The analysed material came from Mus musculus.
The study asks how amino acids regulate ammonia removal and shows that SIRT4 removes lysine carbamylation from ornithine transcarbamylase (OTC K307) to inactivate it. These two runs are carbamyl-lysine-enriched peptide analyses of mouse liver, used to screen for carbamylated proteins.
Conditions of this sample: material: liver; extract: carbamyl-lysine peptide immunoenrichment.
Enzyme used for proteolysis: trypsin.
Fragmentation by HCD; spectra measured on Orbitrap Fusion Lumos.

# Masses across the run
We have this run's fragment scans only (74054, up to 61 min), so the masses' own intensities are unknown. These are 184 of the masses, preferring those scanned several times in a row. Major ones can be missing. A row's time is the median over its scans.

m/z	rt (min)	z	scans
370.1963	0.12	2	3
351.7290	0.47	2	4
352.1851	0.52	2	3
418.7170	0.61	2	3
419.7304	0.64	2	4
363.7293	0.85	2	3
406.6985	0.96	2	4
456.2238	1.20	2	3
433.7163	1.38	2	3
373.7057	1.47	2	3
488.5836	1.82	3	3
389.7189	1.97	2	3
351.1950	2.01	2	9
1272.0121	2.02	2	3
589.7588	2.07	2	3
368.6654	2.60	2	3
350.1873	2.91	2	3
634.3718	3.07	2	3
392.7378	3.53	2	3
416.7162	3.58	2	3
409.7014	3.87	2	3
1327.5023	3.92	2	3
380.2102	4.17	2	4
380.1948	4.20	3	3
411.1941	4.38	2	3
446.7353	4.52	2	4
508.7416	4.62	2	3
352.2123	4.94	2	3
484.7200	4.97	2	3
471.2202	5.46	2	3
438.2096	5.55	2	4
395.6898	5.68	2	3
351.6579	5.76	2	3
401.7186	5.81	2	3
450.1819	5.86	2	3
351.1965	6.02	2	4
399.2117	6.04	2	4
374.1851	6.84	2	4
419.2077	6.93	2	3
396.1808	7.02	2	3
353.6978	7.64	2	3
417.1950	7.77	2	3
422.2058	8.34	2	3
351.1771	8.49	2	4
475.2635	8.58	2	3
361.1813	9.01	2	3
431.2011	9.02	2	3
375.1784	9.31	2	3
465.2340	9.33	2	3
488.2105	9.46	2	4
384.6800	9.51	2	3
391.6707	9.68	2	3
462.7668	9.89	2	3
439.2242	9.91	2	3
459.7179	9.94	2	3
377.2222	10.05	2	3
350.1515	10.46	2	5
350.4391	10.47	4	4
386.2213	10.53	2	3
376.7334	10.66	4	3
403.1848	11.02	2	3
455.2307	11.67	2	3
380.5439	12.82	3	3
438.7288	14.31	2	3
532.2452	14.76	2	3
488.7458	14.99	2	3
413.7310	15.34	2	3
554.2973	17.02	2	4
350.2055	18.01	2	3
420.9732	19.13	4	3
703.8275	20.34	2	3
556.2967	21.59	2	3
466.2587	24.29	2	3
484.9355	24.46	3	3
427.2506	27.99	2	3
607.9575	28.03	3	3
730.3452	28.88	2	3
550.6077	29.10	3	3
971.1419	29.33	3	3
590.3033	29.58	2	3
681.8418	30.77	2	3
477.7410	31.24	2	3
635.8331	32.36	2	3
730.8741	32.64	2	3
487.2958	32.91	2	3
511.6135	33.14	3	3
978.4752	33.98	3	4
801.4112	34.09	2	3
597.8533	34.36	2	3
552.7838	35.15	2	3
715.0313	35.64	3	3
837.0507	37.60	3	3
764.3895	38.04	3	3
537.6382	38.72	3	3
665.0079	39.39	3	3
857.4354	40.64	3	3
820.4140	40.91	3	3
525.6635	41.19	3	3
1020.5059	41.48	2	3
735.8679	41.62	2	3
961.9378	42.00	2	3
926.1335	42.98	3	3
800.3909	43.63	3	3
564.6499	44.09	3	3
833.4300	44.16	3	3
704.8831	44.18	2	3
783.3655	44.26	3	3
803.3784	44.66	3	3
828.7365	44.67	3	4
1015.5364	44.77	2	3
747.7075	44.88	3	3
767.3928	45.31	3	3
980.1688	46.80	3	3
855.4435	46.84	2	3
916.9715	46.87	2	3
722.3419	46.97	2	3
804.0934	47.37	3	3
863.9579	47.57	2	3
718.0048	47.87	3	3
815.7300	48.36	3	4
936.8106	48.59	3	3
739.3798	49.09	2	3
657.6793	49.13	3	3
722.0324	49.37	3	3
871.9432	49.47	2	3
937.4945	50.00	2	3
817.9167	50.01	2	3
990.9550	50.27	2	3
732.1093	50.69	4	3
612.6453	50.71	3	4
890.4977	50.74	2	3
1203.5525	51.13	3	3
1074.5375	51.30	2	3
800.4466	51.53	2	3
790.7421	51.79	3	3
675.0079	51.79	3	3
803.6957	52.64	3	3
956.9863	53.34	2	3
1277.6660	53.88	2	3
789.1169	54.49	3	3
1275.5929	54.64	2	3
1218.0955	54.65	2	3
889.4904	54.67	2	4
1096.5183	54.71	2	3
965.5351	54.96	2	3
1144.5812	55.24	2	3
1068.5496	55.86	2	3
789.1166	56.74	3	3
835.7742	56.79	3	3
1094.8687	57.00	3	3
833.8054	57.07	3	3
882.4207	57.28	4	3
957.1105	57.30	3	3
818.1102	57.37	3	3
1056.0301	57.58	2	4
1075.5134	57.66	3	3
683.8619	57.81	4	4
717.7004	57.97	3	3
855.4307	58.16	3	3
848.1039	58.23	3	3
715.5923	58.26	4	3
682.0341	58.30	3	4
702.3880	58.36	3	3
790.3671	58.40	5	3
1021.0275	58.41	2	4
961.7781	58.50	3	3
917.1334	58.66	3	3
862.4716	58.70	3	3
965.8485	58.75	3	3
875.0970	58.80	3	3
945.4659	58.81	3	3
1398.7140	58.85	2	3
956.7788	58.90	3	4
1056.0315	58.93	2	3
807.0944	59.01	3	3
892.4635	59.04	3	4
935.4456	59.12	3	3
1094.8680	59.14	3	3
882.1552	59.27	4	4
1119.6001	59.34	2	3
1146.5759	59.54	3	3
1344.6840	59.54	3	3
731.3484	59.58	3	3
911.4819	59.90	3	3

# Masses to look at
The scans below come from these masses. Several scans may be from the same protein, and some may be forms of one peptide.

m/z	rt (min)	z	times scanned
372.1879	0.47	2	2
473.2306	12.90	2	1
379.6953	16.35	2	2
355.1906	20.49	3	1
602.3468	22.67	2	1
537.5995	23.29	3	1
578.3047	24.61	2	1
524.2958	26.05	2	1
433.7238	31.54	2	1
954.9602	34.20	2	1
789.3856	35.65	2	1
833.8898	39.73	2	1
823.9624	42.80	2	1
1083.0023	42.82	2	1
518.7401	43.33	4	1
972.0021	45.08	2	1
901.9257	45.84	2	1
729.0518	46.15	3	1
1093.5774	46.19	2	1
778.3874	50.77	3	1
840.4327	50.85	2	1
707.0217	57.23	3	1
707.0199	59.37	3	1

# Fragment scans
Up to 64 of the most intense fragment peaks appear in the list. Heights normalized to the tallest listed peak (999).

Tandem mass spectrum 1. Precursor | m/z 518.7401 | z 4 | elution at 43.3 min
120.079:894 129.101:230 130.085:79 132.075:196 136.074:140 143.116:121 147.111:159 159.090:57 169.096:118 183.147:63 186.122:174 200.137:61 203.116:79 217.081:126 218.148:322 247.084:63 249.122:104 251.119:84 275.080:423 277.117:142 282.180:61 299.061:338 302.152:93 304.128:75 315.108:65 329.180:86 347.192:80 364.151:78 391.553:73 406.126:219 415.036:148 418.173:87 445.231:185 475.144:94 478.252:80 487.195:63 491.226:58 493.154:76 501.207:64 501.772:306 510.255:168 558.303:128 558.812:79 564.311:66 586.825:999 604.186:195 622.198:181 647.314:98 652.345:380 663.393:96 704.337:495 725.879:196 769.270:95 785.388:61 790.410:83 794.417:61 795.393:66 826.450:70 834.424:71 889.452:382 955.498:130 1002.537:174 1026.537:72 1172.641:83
Suggested sequence: NC[Carbamidomethyl]MSEFMGLIK[Carbamidomethyl]GHYEAK - leaning
Source protein: Homogentisate 1,2-dioxygenase (Hgd, O09173), if the peptide is right
Identified fragments: 586.825 -> y10^2+; 120.079 -> immonium F; 704.337 -> y6; 275.080 -> b2; 889.452 -> y7; 652.345 -> y11^2+; 218.148 -> y2; 501.772 -> y8^2+; 129.101 -> y1-18; 406.126 -> b3; 725.879 -> y12^2+; 604.186 -> b5-18; 445.231 -> y7^2+; 622.198 -> b5; 1002.537 -> y8; 510.255 -> y4; 147.111 -> y1; 277.117 -> int. EF; 136.074 -> immonium Y; 217.081 -> int. SE; 249.122 -> int. EF-28; 647.314 -> y5; 769.270 -> b6; 475.144 -> b4-18; 302.152 -> int. MGL; 329.180 -> y3-18; 1172.641 -> y10; 790.410 -> y13^2+; 347.192 -> y3; 130.085 -> y1-17; 364.151 -> int. SEF; 493.154 -> b4; 391.553 -> y10^3+; 501.207 -> int. HYEA; 247.084 -> a2; 487.195 -> int. GHYE; 200.137 -> y2-18

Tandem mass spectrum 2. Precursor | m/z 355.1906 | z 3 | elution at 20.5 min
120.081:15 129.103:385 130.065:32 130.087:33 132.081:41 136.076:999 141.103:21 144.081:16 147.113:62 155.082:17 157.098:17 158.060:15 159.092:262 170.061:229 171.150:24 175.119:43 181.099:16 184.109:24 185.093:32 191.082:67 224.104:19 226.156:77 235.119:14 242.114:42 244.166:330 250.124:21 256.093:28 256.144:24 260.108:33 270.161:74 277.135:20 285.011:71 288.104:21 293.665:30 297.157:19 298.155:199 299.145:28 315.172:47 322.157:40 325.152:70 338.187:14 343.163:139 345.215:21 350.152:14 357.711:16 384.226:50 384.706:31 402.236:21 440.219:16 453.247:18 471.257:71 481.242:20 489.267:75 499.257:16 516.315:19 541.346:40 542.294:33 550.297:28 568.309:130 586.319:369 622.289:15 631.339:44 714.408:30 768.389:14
Suggested sequence: YWKPSGTPK - confident
Source protein: Monoglyceride lipase (Mgll, O35678)
Identified fragments: 136.076 -> immonium Y; 129.103 -> y1-18; 586.319 -> y6; 244.166 -> y2; 159.092 -> immonium W; 343.163 -> int. PSGT; 568.309 -> y6-18; 226.156 -> y2-18; 489.267 -> y5; 471.257 -> y5-18; 147.113 -> y1; 384.226 -> y4-18; 242.114 -> int. PSG; 322.157 -> a2; 130.087 -> y1-17; 185.093 -> int. PS; 714.408 -> y7; 293.665 -> y6^2+; 402.236 -> y4; 345.215 -> y3; 224.104 -> int. PSG-18; 157.098 -> int. PS-28; 357.711 -> y7^2+; 350.152 -> b2

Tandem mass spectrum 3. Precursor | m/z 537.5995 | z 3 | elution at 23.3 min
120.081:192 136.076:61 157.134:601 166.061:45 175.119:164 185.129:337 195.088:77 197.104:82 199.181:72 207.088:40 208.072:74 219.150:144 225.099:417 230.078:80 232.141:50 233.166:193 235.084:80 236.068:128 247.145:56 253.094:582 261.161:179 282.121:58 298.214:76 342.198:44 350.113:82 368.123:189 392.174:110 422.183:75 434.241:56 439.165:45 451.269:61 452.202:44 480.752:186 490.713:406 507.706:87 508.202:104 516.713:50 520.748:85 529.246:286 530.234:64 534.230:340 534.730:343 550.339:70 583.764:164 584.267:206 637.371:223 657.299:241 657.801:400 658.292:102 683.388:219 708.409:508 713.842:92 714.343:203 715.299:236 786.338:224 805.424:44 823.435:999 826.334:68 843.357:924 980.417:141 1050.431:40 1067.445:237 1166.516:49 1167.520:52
Suggested sequence: ALIFVSHGAGEHC[Carbamidomethyl]GR - confident
Source protein: Monoglyceride lipase (Mgll, O35678)
Identified fragments: 843.357 -> y8; 157.134 -> a2; 225.099 -> int. SH; 490.713 -> y9^2+; 534.730 -> y10^2+ iso1; 534.230 -> y10^2+; 185.129 -> b2; 657.299 -> y12^2+; 1067.445 -> y10; 715.299 -> y6; 786.338 -> y7; 584.267 -> y11^2+ iso1; 233.166 -> int. IF-28; 120.081 -> immonium F; 261.161 -> int. IF; 175.119 -> y1; 583.764 -> y11^2+; 219.150 -> int. FV-28; 980.417 -> y9; 392.174 -> y3; 713.842 -> y13^2+; 197.104 -> int. SH-28; 195.088 -> int. HG; 298.214 -> b3; 422.183 -> y8^2+; 826.334 -> y8-17; 282.121 -> int. SHG; 247.145 -> int. FV; 1167.520 -> y11 iso1; 232.141 -> y2; 1166.516 -> y11; 207.088 -> int. SH-18; 1050.431 -> y10-17
Probably co-isolated: DHDASVYLR (2+), giving 253.094 -> b2; 368.123 -> b3; 451.269 -> y3; 550.339 -> y4; 637.371 -> y5; 708.409 -> y6; 823.435 -> y7

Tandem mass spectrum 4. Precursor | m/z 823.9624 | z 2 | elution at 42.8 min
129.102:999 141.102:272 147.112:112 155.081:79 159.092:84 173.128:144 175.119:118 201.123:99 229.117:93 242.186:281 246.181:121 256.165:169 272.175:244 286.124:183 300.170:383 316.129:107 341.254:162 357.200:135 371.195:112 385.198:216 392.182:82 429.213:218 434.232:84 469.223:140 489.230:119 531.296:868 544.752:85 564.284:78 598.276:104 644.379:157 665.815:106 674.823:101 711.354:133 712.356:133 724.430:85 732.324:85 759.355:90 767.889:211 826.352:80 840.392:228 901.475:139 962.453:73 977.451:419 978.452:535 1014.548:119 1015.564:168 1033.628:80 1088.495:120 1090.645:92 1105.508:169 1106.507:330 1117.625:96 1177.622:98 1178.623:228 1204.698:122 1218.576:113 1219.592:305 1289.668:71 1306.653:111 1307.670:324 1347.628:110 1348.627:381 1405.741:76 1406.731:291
Suggested sequence: LKVEYLEQLPGMVK - confident
Source protein: Glutathione S-transferase Mu 4 (Gstm4, Q8R5I6)
Identified fragments: 129.102 -> y1-18; 531.296 -> y5; 242.186 -> b2; 341.254 -> b3; 644.379 -> y6; 901.475 -> y8; 246.181 -> y2; 1014.548 -> y9; 147.112 -> y1; 1306.653 -> y11; 1177.622 -> y10; 1405.741 -> y12

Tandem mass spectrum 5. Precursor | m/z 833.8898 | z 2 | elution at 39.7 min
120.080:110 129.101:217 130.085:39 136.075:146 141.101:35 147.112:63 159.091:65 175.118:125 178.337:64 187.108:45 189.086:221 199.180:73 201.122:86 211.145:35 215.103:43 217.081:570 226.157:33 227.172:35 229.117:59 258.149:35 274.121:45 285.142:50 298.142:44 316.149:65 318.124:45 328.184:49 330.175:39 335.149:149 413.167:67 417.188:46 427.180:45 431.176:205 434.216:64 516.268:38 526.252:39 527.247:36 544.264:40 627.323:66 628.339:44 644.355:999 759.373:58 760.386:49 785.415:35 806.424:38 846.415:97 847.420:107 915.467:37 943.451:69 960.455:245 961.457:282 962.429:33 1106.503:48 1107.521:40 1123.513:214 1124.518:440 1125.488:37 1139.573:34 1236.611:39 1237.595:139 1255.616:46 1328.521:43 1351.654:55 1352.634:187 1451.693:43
Suggested sequence: SEVDLYNSDPLVC[Carbamidomethyl]R - confident
Source protein: Monoglyceride lipase (Mgll, O35678)
Identified fragments: 644.355 -> y5; 217.081 -> b2; 961.457 -> y8 iso1; 960.455 -> y8; 189.086 -> a2; 1123.513 -> y9; 431.176 -> b4; 335.149 -> y2; 136.075 -> immonium Y; 175.118 -> y1; 846.415 -> y7; 201.122 -> int. EV-28; 413.167 -> b4-18; 627.323 -> y5-17; 316.149 -> b3; 434.216 -> y3; 229.117 -> int. EV; 759.373 -> y6; 328.184 -> int. VDL; 1106.503 -> y9-17; 417.188 -> y3-17; 187.108 -> int. VD-28; 318.124 -> y2-17; 298.142 -> b3-18; 215.103 -> int. VD; 544.264 -> b5; 526.252 -> b5-18; 1236.611 -> y10; 516.268 -> a5; 211.145 -> int. PL

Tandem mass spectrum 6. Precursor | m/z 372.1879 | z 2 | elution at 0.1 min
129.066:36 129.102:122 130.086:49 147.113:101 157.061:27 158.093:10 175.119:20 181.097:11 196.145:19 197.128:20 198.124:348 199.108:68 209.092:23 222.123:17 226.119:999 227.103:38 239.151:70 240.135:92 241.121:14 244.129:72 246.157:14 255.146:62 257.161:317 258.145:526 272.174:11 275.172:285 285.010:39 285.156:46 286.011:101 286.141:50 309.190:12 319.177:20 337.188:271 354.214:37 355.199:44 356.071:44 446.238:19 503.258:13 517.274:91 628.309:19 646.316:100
Suggested sequence: PEASSPR - fairly confident
Source protein: Monoglyceride lipase (Mgll, O35678) (or a close relative)
Identified fragments: 646.316 -> y6; 517.274 -> y5; 199.108 -> a2; 255.146 -> y2-17; 227.103 -> b2; 209.092 -> b2-18; 175.119 -> y1; 446.238 -> y4; 628.309 -> y6-18; 272.174 -> y2; 158.093 -> y1-17

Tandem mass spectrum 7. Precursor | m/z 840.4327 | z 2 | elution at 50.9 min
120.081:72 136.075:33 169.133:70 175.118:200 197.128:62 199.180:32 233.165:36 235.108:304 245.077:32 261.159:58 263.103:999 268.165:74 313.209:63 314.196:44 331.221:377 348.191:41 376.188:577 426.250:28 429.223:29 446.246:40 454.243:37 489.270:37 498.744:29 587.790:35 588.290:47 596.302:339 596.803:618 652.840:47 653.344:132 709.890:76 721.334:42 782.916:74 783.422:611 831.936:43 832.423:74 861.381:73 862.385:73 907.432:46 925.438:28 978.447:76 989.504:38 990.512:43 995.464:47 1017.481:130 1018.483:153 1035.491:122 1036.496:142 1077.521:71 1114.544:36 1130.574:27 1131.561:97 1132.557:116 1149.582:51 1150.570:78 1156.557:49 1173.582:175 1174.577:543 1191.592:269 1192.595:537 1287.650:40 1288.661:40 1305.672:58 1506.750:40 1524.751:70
Suggested sequence: DFLIPVAWYEDRR - confident
Source protein: Homogentisate 1,2-dioxygenase (Hgd, O09173)
Identified fragments: 263.103 -> b2; 376.188 -> b3; 1174.577 -> y9-17; 331.221 -> y2; 596.302 -> y9^2+; 235.108 -> a2; 1191.592 -> y9; 175.118 -> y1; 1173.582 -> y9-18; 978.447 -> y7-17; 268.165 -> int. PVA; 782.916 -> y12^2+; 120.081 -> immonium F; 1077.521 -> y8-17; 169.133 -> int. PV-28; 313.209 -> y2-18; 197.128 -> int. PV; 261.159 -> int. FL; 652.840 -> y10^2+; 995.464 -> y7; 588.290 -> y9-17^2+ iso1; 314.196 -> y2-17; 721.334 -> y5-17; 348.191 -> a3; 446.246 -> y3; 1288.661 -> y10-17 iso1; 1287.650 -> y10-17; 489.270 -> b4; 454.243 -> int. PVAW; 233.165 -> int. FL-28; 587.790 -> y9-17^2+; 136.075 -> immonium Y; 245.077 -> int. ED; 429.223 -> y3-17

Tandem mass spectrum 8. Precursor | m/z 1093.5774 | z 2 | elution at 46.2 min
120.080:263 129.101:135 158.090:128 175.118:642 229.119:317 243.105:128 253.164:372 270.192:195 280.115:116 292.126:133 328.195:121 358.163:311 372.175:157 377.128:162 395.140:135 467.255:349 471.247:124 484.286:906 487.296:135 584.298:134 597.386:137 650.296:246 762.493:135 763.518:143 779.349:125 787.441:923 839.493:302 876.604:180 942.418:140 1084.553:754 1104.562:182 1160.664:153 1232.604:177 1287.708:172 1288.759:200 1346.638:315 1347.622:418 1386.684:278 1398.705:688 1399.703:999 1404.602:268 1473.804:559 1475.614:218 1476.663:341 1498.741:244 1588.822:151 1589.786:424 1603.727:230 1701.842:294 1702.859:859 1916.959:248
Suggested sequence: IRVDILENQAMDVSNQLAR with an M+1 precursor - fairly confident
Source protein: Glutathione S-transferase Mu 4 (Gstm4, Q8R5I6)
Identified fragments: 1399.703 -> b12 iso1; 787.441 -> y7; 484.286 -> b4; 1702.859 -> y15 iso1; 1084.553 -> p-17^2+; 1398.705 -> b12; 175.118 -> y1; 253.164 -> b2-17; 467.255 -> b4-17; 229.119 -> int. DI; 1346.638 -> y12; 839.493 -> b7; 1701.842 -> y15; 270.192 -> b2; 1232.604 -> y11; 487.296 -> y4; 158.090 -> y1-17; 471.247 -> int. DILE

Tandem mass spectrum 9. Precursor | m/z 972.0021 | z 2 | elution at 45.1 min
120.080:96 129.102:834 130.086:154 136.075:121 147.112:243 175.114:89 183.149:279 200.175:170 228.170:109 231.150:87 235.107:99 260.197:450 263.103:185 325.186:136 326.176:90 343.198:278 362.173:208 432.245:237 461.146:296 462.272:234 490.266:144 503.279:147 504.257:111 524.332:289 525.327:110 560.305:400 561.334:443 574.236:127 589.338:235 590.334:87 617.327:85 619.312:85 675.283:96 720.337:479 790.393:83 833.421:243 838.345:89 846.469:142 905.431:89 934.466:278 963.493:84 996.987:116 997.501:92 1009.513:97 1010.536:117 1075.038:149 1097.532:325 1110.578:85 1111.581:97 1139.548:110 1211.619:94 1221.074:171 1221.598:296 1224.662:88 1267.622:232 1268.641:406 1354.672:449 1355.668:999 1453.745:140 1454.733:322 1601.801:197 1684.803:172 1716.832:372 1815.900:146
Suggested sequence: KVDFVSGLYTLC[Carbamidomethyl]GAGDIK - confident
Source protein: Homogentisate 1,2-dioxygenase (Hgd, O09173)
Identified fragments: 129.102 -> y1-18; 720.337 -> y7; 260.197 -> y2; 1354.672 -> y13; 560.305 -> y6; 1097.532 -> y10; 934.466 -> y9; 343.198 -> b3; 147.112 -> y1; 833.421 -> y8; 432.245 -> y4; 589.338 -> b5; 462.272 -> a4; 1267.622 -> y12; 362.173 -> int. VDF; 263.103 -> int. DF; 200.175 -> a2; 130.086 -> y1-17; 503.279 -> y5; 490.266 -> b4; 846.469 -> b8; 1453.745 -> y14; 325.186 -> b3-18; 136.075 -> immonium Y; 228.170 -> b2; 235.107 -> int. DF-28; 1111.581 -> b10 iso1; 120.080 -> immonium F; 326.176 -> b3-17; 1110.578 -> b10; 963.493 -> p-17^2+

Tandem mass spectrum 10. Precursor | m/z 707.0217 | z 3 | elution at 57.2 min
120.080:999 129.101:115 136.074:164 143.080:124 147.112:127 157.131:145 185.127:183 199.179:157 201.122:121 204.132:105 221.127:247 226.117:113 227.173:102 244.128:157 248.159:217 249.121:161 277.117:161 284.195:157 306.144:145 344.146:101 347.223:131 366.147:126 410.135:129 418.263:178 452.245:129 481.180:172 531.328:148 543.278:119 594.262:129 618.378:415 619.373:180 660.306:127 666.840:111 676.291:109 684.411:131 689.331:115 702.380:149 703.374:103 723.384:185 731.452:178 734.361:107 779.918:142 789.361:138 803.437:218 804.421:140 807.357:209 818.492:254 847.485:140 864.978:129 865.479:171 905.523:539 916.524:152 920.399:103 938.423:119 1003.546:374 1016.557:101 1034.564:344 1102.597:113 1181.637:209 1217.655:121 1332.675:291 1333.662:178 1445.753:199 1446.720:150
Suggested sequence: IADGTMAFMFESSLSLAVTK - confident
Source protein: Homogentisate 1,2-dioxygenase (Hgd, O09173)
Identified fragments: 120.080 -> immonium F; 905.523 -> y9; 618.378 -> y6; 1034.564 -> y10; 818.492 -> y8; 248.159 -> y2; 1181.637 -> y11; 807.357 -> b8; 185.127 -> b2; 418.263 -> y4; 249.121 -> int. FE-28; 277.117 -> int. FE; 284.195 -> int. LAV; 157.131 -> a2; 789.361 -> b8-18; 347.223 -> y3; 147.112 -> y1; 201.122 -> y4-17^2+; 129.101 -> y1-18; 920.399 -> b9-18; 1016.557 -> y10-18

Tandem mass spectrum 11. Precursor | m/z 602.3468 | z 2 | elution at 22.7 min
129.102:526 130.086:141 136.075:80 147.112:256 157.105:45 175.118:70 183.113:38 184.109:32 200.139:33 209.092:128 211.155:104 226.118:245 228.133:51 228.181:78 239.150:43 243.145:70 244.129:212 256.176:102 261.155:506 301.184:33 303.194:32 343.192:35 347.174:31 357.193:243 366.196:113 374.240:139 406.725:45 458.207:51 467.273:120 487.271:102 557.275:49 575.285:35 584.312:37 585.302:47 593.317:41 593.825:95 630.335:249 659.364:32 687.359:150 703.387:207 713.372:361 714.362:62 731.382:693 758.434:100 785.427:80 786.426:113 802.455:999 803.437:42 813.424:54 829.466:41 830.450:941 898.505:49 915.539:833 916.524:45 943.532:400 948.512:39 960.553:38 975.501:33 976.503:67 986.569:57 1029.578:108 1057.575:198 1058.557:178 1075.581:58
Suggested sequence: RVPGGYTVINK - confident
Source protein: Homogentisate 1,2-dioxygenase (Hgd, O09173)
Identified fragments: 802.455 -> a8; 830.450 -> b8; 915.539 -> a9; 731.382 -> b7; 129.102 -> y1-18; 261.155 -> y2; 943.532 -> b9; 713.372 -> b7-18; 147.112 -> y1; 630.335 -> b6; 357.193 -> b7-18^2+; 244.129 -> y2-17; 703.387 -> a7; 1057.575 -> b10; 130.086 -> y1-17; 374.240 -> y3; 467.273 -> b5; 366.196 -> b7^2+; 1029.578 -> y10-18; 256.176 -> b2; 593.825 -> p-17^2+; 136.075 -> immonium Y; 228.181 -> a2; 243.145 -> y2-18; 714.362 -> b7-17; 813.424 -> b8-17; 228.133 -> int. IN; 406.725 -> b8-18^2+; 239.150 -> b2-17; 948.512 -> y9; 575.285 -> int. PGGYTV; 200.139 -> int. IN-28

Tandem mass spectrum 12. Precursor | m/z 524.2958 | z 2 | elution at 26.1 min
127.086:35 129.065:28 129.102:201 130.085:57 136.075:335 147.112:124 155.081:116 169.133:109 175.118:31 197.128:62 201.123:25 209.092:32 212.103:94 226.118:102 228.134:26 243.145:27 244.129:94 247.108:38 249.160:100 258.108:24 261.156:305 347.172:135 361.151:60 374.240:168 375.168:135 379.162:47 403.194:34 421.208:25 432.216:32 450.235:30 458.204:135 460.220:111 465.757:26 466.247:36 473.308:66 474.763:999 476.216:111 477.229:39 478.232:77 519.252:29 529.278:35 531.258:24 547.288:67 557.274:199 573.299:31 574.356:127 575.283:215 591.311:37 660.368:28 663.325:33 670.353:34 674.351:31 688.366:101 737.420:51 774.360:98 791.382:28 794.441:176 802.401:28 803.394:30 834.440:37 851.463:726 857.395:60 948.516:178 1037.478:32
Relative to scan 11, this peptide measures about 156.10 Da lighter. Recurring here: that scan's y1, y2, y3 and y9. Shifted by that mass: scan 11's b7 to 575.283 (b6 here), b8 to 674.351 (b7 here).
Suggested sequence: VPGGYTVINK - confident
Source protein: Homogentisate 1,2-dioxygenase (Hgd, O09173)
Identified fragments: 474.763 -> y9^2+; 851.463 -> y8; 136.075 -> immonium Y; 261.156 -> y2; 575.283 -> b6; 129.102 -> y1-18; 557.274 -> b6-18; 948.516 -> y9; 794.441 -> y7; 374.240 -> y3; 375.168 -> int. PGGY; 574.356 -> y5; 147.112 -> y1; 155.081 -> int. PG; 476.216 -> int. PGGYT; 169.133 -> a2; 244.129 -> y2-17; 212.103 -> int. PGG; 547.288 -> a6; 473.308 -> y4; 197.128 -> b2; 130.085 -> y1-17; 737.420 -> y6; 379.162 -> int. GGYT; 834.440 -> y8-17; 466.247 -> y9-17^2+; 127.086 -> int. PG-28; 674.351 -> b7; 243.145 -> y2-18; 228.134 -> int. IN; 465.757 -> y9-18^2+; 421.208 -> int. GYTV; 201.123 -> int. TV

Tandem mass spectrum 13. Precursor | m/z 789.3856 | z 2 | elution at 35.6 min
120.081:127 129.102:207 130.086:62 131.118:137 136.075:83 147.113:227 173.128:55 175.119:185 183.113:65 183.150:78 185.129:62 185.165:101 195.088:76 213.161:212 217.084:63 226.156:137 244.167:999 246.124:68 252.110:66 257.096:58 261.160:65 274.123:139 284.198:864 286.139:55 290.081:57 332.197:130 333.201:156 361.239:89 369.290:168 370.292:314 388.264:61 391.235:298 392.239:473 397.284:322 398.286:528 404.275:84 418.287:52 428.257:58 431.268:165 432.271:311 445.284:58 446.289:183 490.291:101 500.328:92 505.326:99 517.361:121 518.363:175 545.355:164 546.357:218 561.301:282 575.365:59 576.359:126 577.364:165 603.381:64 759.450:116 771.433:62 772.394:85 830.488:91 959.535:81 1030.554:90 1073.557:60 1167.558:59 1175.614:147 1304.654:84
Suggested sequence: LC[Carbamidomethyl]ESEEAGVIETIK - fairly confident
Source protein: Tetratricopeptide repeat protein 39C (Ttc39c, Q8VE09)
Identified fragments: 147.113 -> y1; 129.102 -> y1-18; 1175.614 -> y11; 274.123 -> b2; 759.450 -> y7; 490.291 -> y4; 830.488 -> y8; 361.239 -> y3; 1304.654 -> y12; 959.535 -> y9; 246.124 -> a2; 603.381 -> y5; 130.086 -> y1-17

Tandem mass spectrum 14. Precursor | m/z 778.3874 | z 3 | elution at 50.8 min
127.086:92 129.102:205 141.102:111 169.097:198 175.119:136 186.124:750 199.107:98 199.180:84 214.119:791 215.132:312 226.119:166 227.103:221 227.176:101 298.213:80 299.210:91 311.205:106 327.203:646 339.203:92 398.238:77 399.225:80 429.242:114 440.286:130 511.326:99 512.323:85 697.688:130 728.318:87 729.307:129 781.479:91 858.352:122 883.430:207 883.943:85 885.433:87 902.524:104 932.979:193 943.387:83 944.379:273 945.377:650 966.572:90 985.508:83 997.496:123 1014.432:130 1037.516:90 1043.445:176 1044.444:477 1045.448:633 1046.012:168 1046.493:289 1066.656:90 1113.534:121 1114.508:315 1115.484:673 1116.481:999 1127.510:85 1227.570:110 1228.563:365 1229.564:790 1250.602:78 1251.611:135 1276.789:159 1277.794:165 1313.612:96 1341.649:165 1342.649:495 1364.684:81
Suggested sequence: ELPEVTN[Deamidated]SVLHEVNSWVSHR - leaning
Source protein: Monoglyceride lipase (Mgll, O35678), if the peptide is right
Identified fragments: 883.430 -> y15^2+; 932.979 -> y16^2+; 1046.012 -> y18^2+; 175.119 -> y1; 997.496 -> y17^2+; 1113.534 -> y9; 1037.516 -> y18-17^2+; 885.433 -> y7; 1250.602 -> y10

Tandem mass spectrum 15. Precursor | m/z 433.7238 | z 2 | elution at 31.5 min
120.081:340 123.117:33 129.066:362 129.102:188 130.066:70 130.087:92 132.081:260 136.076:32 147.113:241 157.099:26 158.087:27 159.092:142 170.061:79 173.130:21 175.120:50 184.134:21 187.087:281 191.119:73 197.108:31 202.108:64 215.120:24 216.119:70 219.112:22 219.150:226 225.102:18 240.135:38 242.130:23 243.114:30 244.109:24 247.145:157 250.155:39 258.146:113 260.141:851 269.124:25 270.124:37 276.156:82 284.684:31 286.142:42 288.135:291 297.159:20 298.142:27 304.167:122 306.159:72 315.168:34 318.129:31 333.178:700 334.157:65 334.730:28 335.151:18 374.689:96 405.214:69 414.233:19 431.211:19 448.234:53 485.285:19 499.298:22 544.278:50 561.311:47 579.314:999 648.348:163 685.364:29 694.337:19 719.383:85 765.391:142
Suggested sequence: TWFVGEK - confident
Source protein: Glutathione S-transferase Mu 4 (Gstm4, Q8R5I6)
Identified fragments: 579.314 -> y5; 260.141 -> a2; 333.178 -> y3; 120.081 -> immonium F; 288.135 -> b2; 147.113 -> y1; 219.150 -> int. FV-28; 129.102 -> y1-18; 247.145 -> int. FV; 159.092 -> immonium W; 765.391 -> y6; 304.167 -> int. FVG; 258.146 -> y2-18; 374.689 -> y6-17^2+; 130.087 -> y1-17; 276.156 -> y2; 306.159 -> int. WF-28; 334.157 -> int. WF; 286.142 -> int. VGE; 270.124 -> b2-18; 315.168 -> y3-18; 157.099 -> int. VG; 414.233 -> y4-18

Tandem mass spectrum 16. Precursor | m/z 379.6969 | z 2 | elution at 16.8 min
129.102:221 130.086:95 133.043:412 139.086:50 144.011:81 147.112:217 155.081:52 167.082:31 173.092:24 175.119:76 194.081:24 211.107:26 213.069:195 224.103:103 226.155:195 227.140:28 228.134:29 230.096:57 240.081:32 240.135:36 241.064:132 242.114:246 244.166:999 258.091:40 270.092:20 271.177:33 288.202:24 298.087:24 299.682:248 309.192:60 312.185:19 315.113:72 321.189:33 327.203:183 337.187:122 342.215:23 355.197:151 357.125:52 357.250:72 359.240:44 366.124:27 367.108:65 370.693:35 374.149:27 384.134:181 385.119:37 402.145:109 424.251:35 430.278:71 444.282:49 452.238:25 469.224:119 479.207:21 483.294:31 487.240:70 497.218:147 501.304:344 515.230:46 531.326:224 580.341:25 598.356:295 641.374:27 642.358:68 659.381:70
Suggested sequence: C[Carbamidomethyl]PGSLPK - confident
Source protein: Homogentisate 1,2-dioxygenase (Hgd, O09173)
Identified fragments: 244.166 -> y2; 133.043 -> a1; 501.304 -> y5; 598.356 -> y6; 299.682 -> y6^2+; 242.114 -> int. PGS; 129.102 -> y1-18; 147.112 -> y1; 226.155 -> y2-18; 384.134 -> b4-18; 355.197 -> int. PGSL; 497.218 -> b5-18; 402.145 -> b4; 224.103 -> int. PGS-18; 130.086 -> y1-17; 315.113 -> b3; 357.250 -> y3; 230.096 -> a2; 155.081 -> int. PG; 444.282 -> y4; 515.230 -> b5; 258.091 -> b2; 370.693 -> p-18^2+; 240.081 -> b2-18; 483.294 -> y5-18; 227.140 -> y2-17; 374.149 -> a4; 580.341 -> y6-18

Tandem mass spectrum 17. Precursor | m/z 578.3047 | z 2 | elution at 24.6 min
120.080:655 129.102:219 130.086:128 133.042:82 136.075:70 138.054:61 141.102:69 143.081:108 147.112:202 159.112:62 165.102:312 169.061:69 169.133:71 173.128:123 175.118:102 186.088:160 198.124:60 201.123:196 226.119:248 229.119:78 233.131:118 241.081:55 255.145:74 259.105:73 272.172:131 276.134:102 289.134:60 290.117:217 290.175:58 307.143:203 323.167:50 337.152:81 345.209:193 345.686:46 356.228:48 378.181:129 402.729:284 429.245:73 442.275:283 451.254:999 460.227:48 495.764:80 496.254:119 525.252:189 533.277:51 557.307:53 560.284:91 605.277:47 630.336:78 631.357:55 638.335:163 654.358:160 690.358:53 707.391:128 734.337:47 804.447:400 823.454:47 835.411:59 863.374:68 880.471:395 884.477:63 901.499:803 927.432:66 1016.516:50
Suggested sequence: FQGK[Carbamidomethyl]LFAC[Carbamidomethyl]K - fairly confident
Source protein: Homogentisate 1,2-dioxygenase (Hgd, O09173)
Identified fragments: 120.080 -> immonium F; 880.471 -> y7; 129.102 -> y1-18; 290.117 -> y2-17; 307.143 -> y2; 147.112 -> y1; 525.252 -> y4; 638.335 -> y5; 378.181 -> y3; 130.086 -> y1-17; 496.254 -> b8-18^2+; 276.134 -> b2; 133.042 -> immonium C(cam); 259.105 -> b2-17; 289.134 -> y2-18; 631.357 -> b5; 356.228 -> int. GK[Carbamidomethyl]L; 823.454 -> y6

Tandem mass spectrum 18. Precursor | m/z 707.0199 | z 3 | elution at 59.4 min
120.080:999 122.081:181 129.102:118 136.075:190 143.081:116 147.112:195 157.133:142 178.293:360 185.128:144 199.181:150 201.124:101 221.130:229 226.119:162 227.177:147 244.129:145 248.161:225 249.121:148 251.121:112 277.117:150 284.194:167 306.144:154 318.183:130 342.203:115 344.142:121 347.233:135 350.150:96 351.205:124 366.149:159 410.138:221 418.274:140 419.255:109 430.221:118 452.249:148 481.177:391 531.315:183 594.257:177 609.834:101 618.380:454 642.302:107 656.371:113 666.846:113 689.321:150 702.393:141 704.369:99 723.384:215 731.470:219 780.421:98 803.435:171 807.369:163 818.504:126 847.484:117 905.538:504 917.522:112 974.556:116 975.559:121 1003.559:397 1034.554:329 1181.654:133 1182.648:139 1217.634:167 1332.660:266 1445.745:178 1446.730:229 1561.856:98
Same precursor as scan 10, but 2 min later. The peaks in common include scan 10's y1, y2, y4, y6, y8, y9, y10 and y11.
Suggested sequence: IADGTMAFMFESSLSLAVTK - confident
Source protein: Homogentisate 1,2-dioxygenase (Hgd, O09173)
Identified fragments: 120.080 -> immonium F; 905.538 -> y9; 618.380 -> y6; 1034.554 -> y10; 248.161 -> y2; 731.470 -> y7; 147.112 -> y1; 807.369 -> b8; 185.128 -> b2; 157.133 -> a2; 418.274 -> y4; 1182.648 -> y11 iso1; 347.233 -> y3; 1181.654 -> y11; 818.504 -> y8; 129.102 -> y1-18; 642.302 -> b7-18; 201.124 -> y4-17^2+
Probably co-isolated: AATFGLILDDVSLTHLTFGK (3+), giving 143.081 -> b2; 244.129 -> b3; 351.205 -> y3; 452.249 -> y4; 702.393 -> y6; 1003.559 -> y9

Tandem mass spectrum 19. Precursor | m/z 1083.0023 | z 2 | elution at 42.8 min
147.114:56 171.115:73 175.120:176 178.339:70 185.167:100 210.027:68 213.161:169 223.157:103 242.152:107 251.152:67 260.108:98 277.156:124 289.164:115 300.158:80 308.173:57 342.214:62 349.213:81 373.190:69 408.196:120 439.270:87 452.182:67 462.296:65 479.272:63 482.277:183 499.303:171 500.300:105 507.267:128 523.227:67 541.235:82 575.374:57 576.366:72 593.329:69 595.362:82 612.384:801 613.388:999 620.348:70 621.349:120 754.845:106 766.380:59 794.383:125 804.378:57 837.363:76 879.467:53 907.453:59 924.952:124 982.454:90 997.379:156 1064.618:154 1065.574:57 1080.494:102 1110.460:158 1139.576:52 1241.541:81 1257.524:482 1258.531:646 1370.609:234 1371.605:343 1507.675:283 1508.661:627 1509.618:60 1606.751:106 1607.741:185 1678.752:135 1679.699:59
Suggested sequence: SNN[Deamidated]GLAVHIFLC[Carbamidomethyl]NSSMENR with an M+1 precursor - leaning or SN[Deamidated]NGLAVHIFLC[Carbamidomethyl]NSSMENR with an M+1 precursor - doubtful
Source protein: Homogentisate 1,2-dioxygenase (Hgd, O09173)
Identified fragments, taking the likeliest candidate: 1258.531 -> y10 iso1; 1257.524 -> y10; 1371.605 -> y11 iso1; 1507.675 -> y12; 1370.609 -> y11; 1607.741 -> y13 iso1; 175.120 -> y1; 1110.460 -> y9; 997.379 -> y8; 794.383 -> b8; 289.164 -> y2; 1606.751 -> y13; 541.235 -> b6-17; 837.363 -> y7; 766.380 -> a8; 907.453 -> b9; 308.173 -> int. AVH; 879.467 -> a9

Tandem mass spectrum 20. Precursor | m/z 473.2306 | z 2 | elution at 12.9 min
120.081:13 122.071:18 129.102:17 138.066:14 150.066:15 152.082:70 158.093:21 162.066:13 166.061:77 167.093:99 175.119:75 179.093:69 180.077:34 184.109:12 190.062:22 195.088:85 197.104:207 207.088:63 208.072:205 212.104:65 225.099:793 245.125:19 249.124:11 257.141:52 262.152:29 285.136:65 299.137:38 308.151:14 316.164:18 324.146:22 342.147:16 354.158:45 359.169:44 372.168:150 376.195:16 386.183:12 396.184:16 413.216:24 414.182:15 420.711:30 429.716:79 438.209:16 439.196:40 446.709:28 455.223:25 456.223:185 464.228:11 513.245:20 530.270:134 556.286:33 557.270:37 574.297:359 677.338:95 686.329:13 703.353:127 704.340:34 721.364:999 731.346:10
Suggested sequence: SHFTPNSR - confident
Source protein: Homogentisate 1,2-dioxygenase (Hgd, O09173)
Identified fragments: 721.364 -> y6; 225.099 -> b2; 574.297 -> y5; 197.104 -> a2; 456.223 -> y4-17; 372.168 -> b3; 703.353 -> y6-18; 429.716 -> y7^2+; 175.119 -> y1; 285.136 -> int. HF; 212.104 -> int. PN; 207.088 -> b2-18; 257.141 -> int. HF-28; 354.158 -> b3-18; 359.169 -> y3-17; 299.137 -> int. PNS; 557.270 -> y5-17; 704.340 -> y6-17; 556.286 -> y5-18; 420.711 -> y7-18^2+; 262.152 -> y2; 158.093 -> y1-17; 245.125 -> y2-17; 376.195 -> y3; 120.081 -> immonium F; 386.183 -> int. HFT; 184.109 -> int. PN-28; 249.124 -> int. FT; 464.228 -> p-18^2+

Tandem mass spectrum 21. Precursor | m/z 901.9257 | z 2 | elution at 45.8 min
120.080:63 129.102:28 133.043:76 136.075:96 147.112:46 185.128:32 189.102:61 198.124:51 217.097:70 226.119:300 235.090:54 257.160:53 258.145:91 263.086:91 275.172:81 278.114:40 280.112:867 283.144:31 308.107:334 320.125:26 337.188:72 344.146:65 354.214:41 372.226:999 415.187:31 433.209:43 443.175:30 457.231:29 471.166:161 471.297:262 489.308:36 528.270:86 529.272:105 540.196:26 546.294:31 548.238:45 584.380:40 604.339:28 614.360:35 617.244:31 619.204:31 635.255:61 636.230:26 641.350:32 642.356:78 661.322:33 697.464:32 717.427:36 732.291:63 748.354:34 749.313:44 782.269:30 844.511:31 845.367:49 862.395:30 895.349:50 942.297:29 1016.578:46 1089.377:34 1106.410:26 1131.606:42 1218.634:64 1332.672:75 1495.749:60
Suggested sequence: C[Carbamidomethyl]FYNSDGDFLIVPQK - confident
Source protein: Homogentisate 1,2-dioxygenase (Hgd, O09173)
Identified fragments: 372.226 -> y3; 280.112 -> a2; 308.107 -> b2; 226.119 -> int. PQ; 471.297 -> y4; 471.166 -> b3; 136.075 -> immonium Y; 258.145 -> y2-17; 275.172 -> y2; 133.043 -> a1; 1332.672 -> y12; 1218.634 -> y11; 120.080 -> immonium F; 1495.749 -> y13; 257.160 -> y2-18; 198.124 -> int. PQ-28; 147.112 -> y1; 1016.578 -> y9; 433.209 -> int. GDFL; 1131.606 -> y10; 354.214 -> y3-18; 278.114 -> int. YN; 584.380 -> y5; 1089.377 -> b9-17; 697.464 -> y6; 443.175 -> a3; 942.297 -> b8-17; 129.102 -> y1-18; 320.125 -> int. GDF; 1106.410 -> b9

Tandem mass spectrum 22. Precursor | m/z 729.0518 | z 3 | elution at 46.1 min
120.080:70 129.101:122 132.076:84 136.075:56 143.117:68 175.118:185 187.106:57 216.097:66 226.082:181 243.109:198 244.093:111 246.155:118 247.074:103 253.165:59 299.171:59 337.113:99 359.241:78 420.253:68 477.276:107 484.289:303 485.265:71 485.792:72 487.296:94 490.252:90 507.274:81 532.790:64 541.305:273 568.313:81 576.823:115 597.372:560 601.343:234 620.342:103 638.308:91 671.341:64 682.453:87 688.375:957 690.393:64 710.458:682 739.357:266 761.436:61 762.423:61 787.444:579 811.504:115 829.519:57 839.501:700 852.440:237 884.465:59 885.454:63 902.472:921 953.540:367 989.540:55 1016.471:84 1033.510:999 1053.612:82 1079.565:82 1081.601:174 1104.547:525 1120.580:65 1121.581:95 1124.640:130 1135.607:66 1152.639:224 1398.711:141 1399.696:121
Suggested sequence: IRVDILENQAMDVSNQLAR - confident
Source protein: Glutathione S-transferase Mu 4 (Gstm4, Q8R5I6)
Identified fragments: 1033.510 -> y9; 688.375 -> y6; 902.472 -> y8; 839.501 -> b7; 710.458 -> b6; 787.444 -> y7; 597.372 -> b5; 1104.547 -> y10; 953.540 -> b8; 484.289 -> b4; 541.305 -> b9^2+; 601.343 -> y5; 1152.639 -> b10; 243.109 -> int. NQ; 175.118 -> y1; 226.082 -> int. EN-18; 1081.601 -> b9; 1398.711 -> b12; 1124.640 -> a10; 246.155 -> y2; 576.823 -> b10^2+; 811.504 -> a7; 244.093 -> int. EN; 477.276 -> b8^2+; 247.074 -> int. MD; 487.296 -> y4; 1053.612 -> a9; 568.313 -> b10-17^2+; 359.241 -> y3; 420.253 -> b7^2+; 216.097 -> int. EN-28; 1135.607 -> b10-17; 532.790 -> b9-17^2+; 884.465 -> y8-18; 253.165 -> b2-17; 187.106 -> int. VS

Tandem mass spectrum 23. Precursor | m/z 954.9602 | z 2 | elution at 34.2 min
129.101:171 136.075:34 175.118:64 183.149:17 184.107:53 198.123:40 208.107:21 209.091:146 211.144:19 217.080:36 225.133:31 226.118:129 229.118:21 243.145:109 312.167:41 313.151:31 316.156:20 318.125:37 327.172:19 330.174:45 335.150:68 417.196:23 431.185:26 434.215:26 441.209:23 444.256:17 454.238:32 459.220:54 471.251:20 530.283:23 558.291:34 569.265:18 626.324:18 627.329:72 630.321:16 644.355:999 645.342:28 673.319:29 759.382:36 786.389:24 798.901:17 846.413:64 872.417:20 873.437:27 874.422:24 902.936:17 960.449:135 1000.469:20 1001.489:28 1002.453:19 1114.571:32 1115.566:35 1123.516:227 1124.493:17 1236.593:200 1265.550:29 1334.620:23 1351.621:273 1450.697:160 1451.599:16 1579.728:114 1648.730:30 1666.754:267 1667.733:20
Compared with scan 5, the neutral mass is about 242.14 Da heavier. The peaks in common include scan 5's y2, y3, y5, y6, y7, y8, y9 and y10. Shifted by that mass: that scan's b2 to 459.220 (b4 here), b3 to 558.291 (b5 here), b4 to 673.319 (b6 here), b5 to 786.389 (b7 here).
Suggested sequence: NKSEVDLYNSDPLVC[Carbamidomethyl]R - confident
Source protein: Monoglyceride lipase (Mgll, O35678)
Identified fragments: 644.355 -> y5; 1351.621 -> y11; 1666.754 -> y14; 1123.516 -> y9; 1236.593 -> y10; 1450.697 -> y12; 960.449 -> y8; 226.118 -> b2-17; 1579.728 -> y13; 243.145 -> b2; 627.329 -> y5-17; 335.150 -> y2; 175.118 -> y1; 846.413 -> y7; 459.220 -> b4; 330.174 -> b3; 312.167 -> b3-18; 318.125 -> y2-17; 759.382 -> y6; 217.080 -> int. SE; 136.075 -> immonium Y; 558.291 -> b5; 225.133 -> b2-18; 313.151 -> b3-17; 673.319 -> b6; 1265.550 -> b11; 434.215 -> y3; 786.389 -> b7; 1334.620 -> y11-17; 417.196 -> y3-17; 530.283 -> y4-17; 441.209 -> b4-18; 229.118 -> int. EV; 211.144 -> int. PL; 183.149 -> int. PL-28

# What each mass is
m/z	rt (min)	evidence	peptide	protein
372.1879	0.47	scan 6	PEASSPR	Mgll (or a close relative)
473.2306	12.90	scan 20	SHFTPNSR	Hgd
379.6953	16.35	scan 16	C[Carbamidomethyl]PGSLPK	Hgd
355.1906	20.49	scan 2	YWKPSGTPK	Mgll
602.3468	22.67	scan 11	RVPGGYTVINK	Hgd
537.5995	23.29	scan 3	ALIFVSHGAGEHC[Carbamidomethyl]GR	Mgll
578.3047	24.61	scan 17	FQGK[Carbamidomethyl]LFAC[Carbamidomethyl]K	Hgd
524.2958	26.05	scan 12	VPGGYTVINK	Hgd
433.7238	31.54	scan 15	TWFVGEK	Gstm4
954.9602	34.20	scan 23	NKSEVDLYNSDPLVC[Carbamidomethyl]R	Mgll
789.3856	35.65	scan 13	LC[Carbamidomethyl]ESEEAGVIETIK	Ttc39c
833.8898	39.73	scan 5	SEVDLYNSDPLVC[Carbamidomethyl]R	Mgll
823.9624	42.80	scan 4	LKVEYLEQLPGMVK	Gstm4
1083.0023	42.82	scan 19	SNN[Deamidated]GLAVHIFLC[Carbamidomethyl]NSSMENR with an M+1 precursor (uncertain)	Hgd
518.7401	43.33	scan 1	NC[Carbamidomethyl]MSEFMGLIK[Carbamidomethyl]GHYEAK (uncertain)	Hgd, if the peptide is right
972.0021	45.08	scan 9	KVDFVSGLYTLC[Carbamidomethyl]GAGDIK	Hgd
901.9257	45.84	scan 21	C[Carbamidomethyl]FYNSDGDFLIVPQK	Hgd
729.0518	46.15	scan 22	IRVDILENQAMDVSNQLAR	Gstm4
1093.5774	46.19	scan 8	IRVDILENQAMDVSNQLAR with an M+1 precursor	Gstm4
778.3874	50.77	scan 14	ELPEVTN[Deamidated]SVLHEVNSWVSHR (uncertain)	Mgll, if the peptide is right
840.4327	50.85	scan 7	DFLIPVAWYEDRR	Hgd
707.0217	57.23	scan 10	IADGTMAFMFESSLSLAVTK	Hgd
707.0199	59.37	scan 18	IADGTMAFMFESSLSLAVTK	Hgd

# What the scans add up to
- Scans 2, 3, 5, 6 and 23: 5 peptides of Monoglyceride lipase (Mgll, O35678). These scans cover residues 2-8, 34-57 and 187-202 of its 303 residues. 1 of the peptides could also come from a close relative. Scan 14 may belong here too.
- Scans 4, 8, 15 and 22: 3 peptides of Glutathione S-transferase Mu 4 (Gstm4, Q8R5I6). These scans cover residues 95-113, 123-136 and 146-152 of its 218 residues.
- Scans 7, 9, 10, 11, 12, 16, 17, 18, 19, 20 and 21: 10 peptides of Homogentisate 1,2-dioxygenase (Hgd, O09173). These scans cover residues 21-27, 109-160, 226-257, 391-410 and 432-439 of its 445 residues. Scan 1 may belong here too.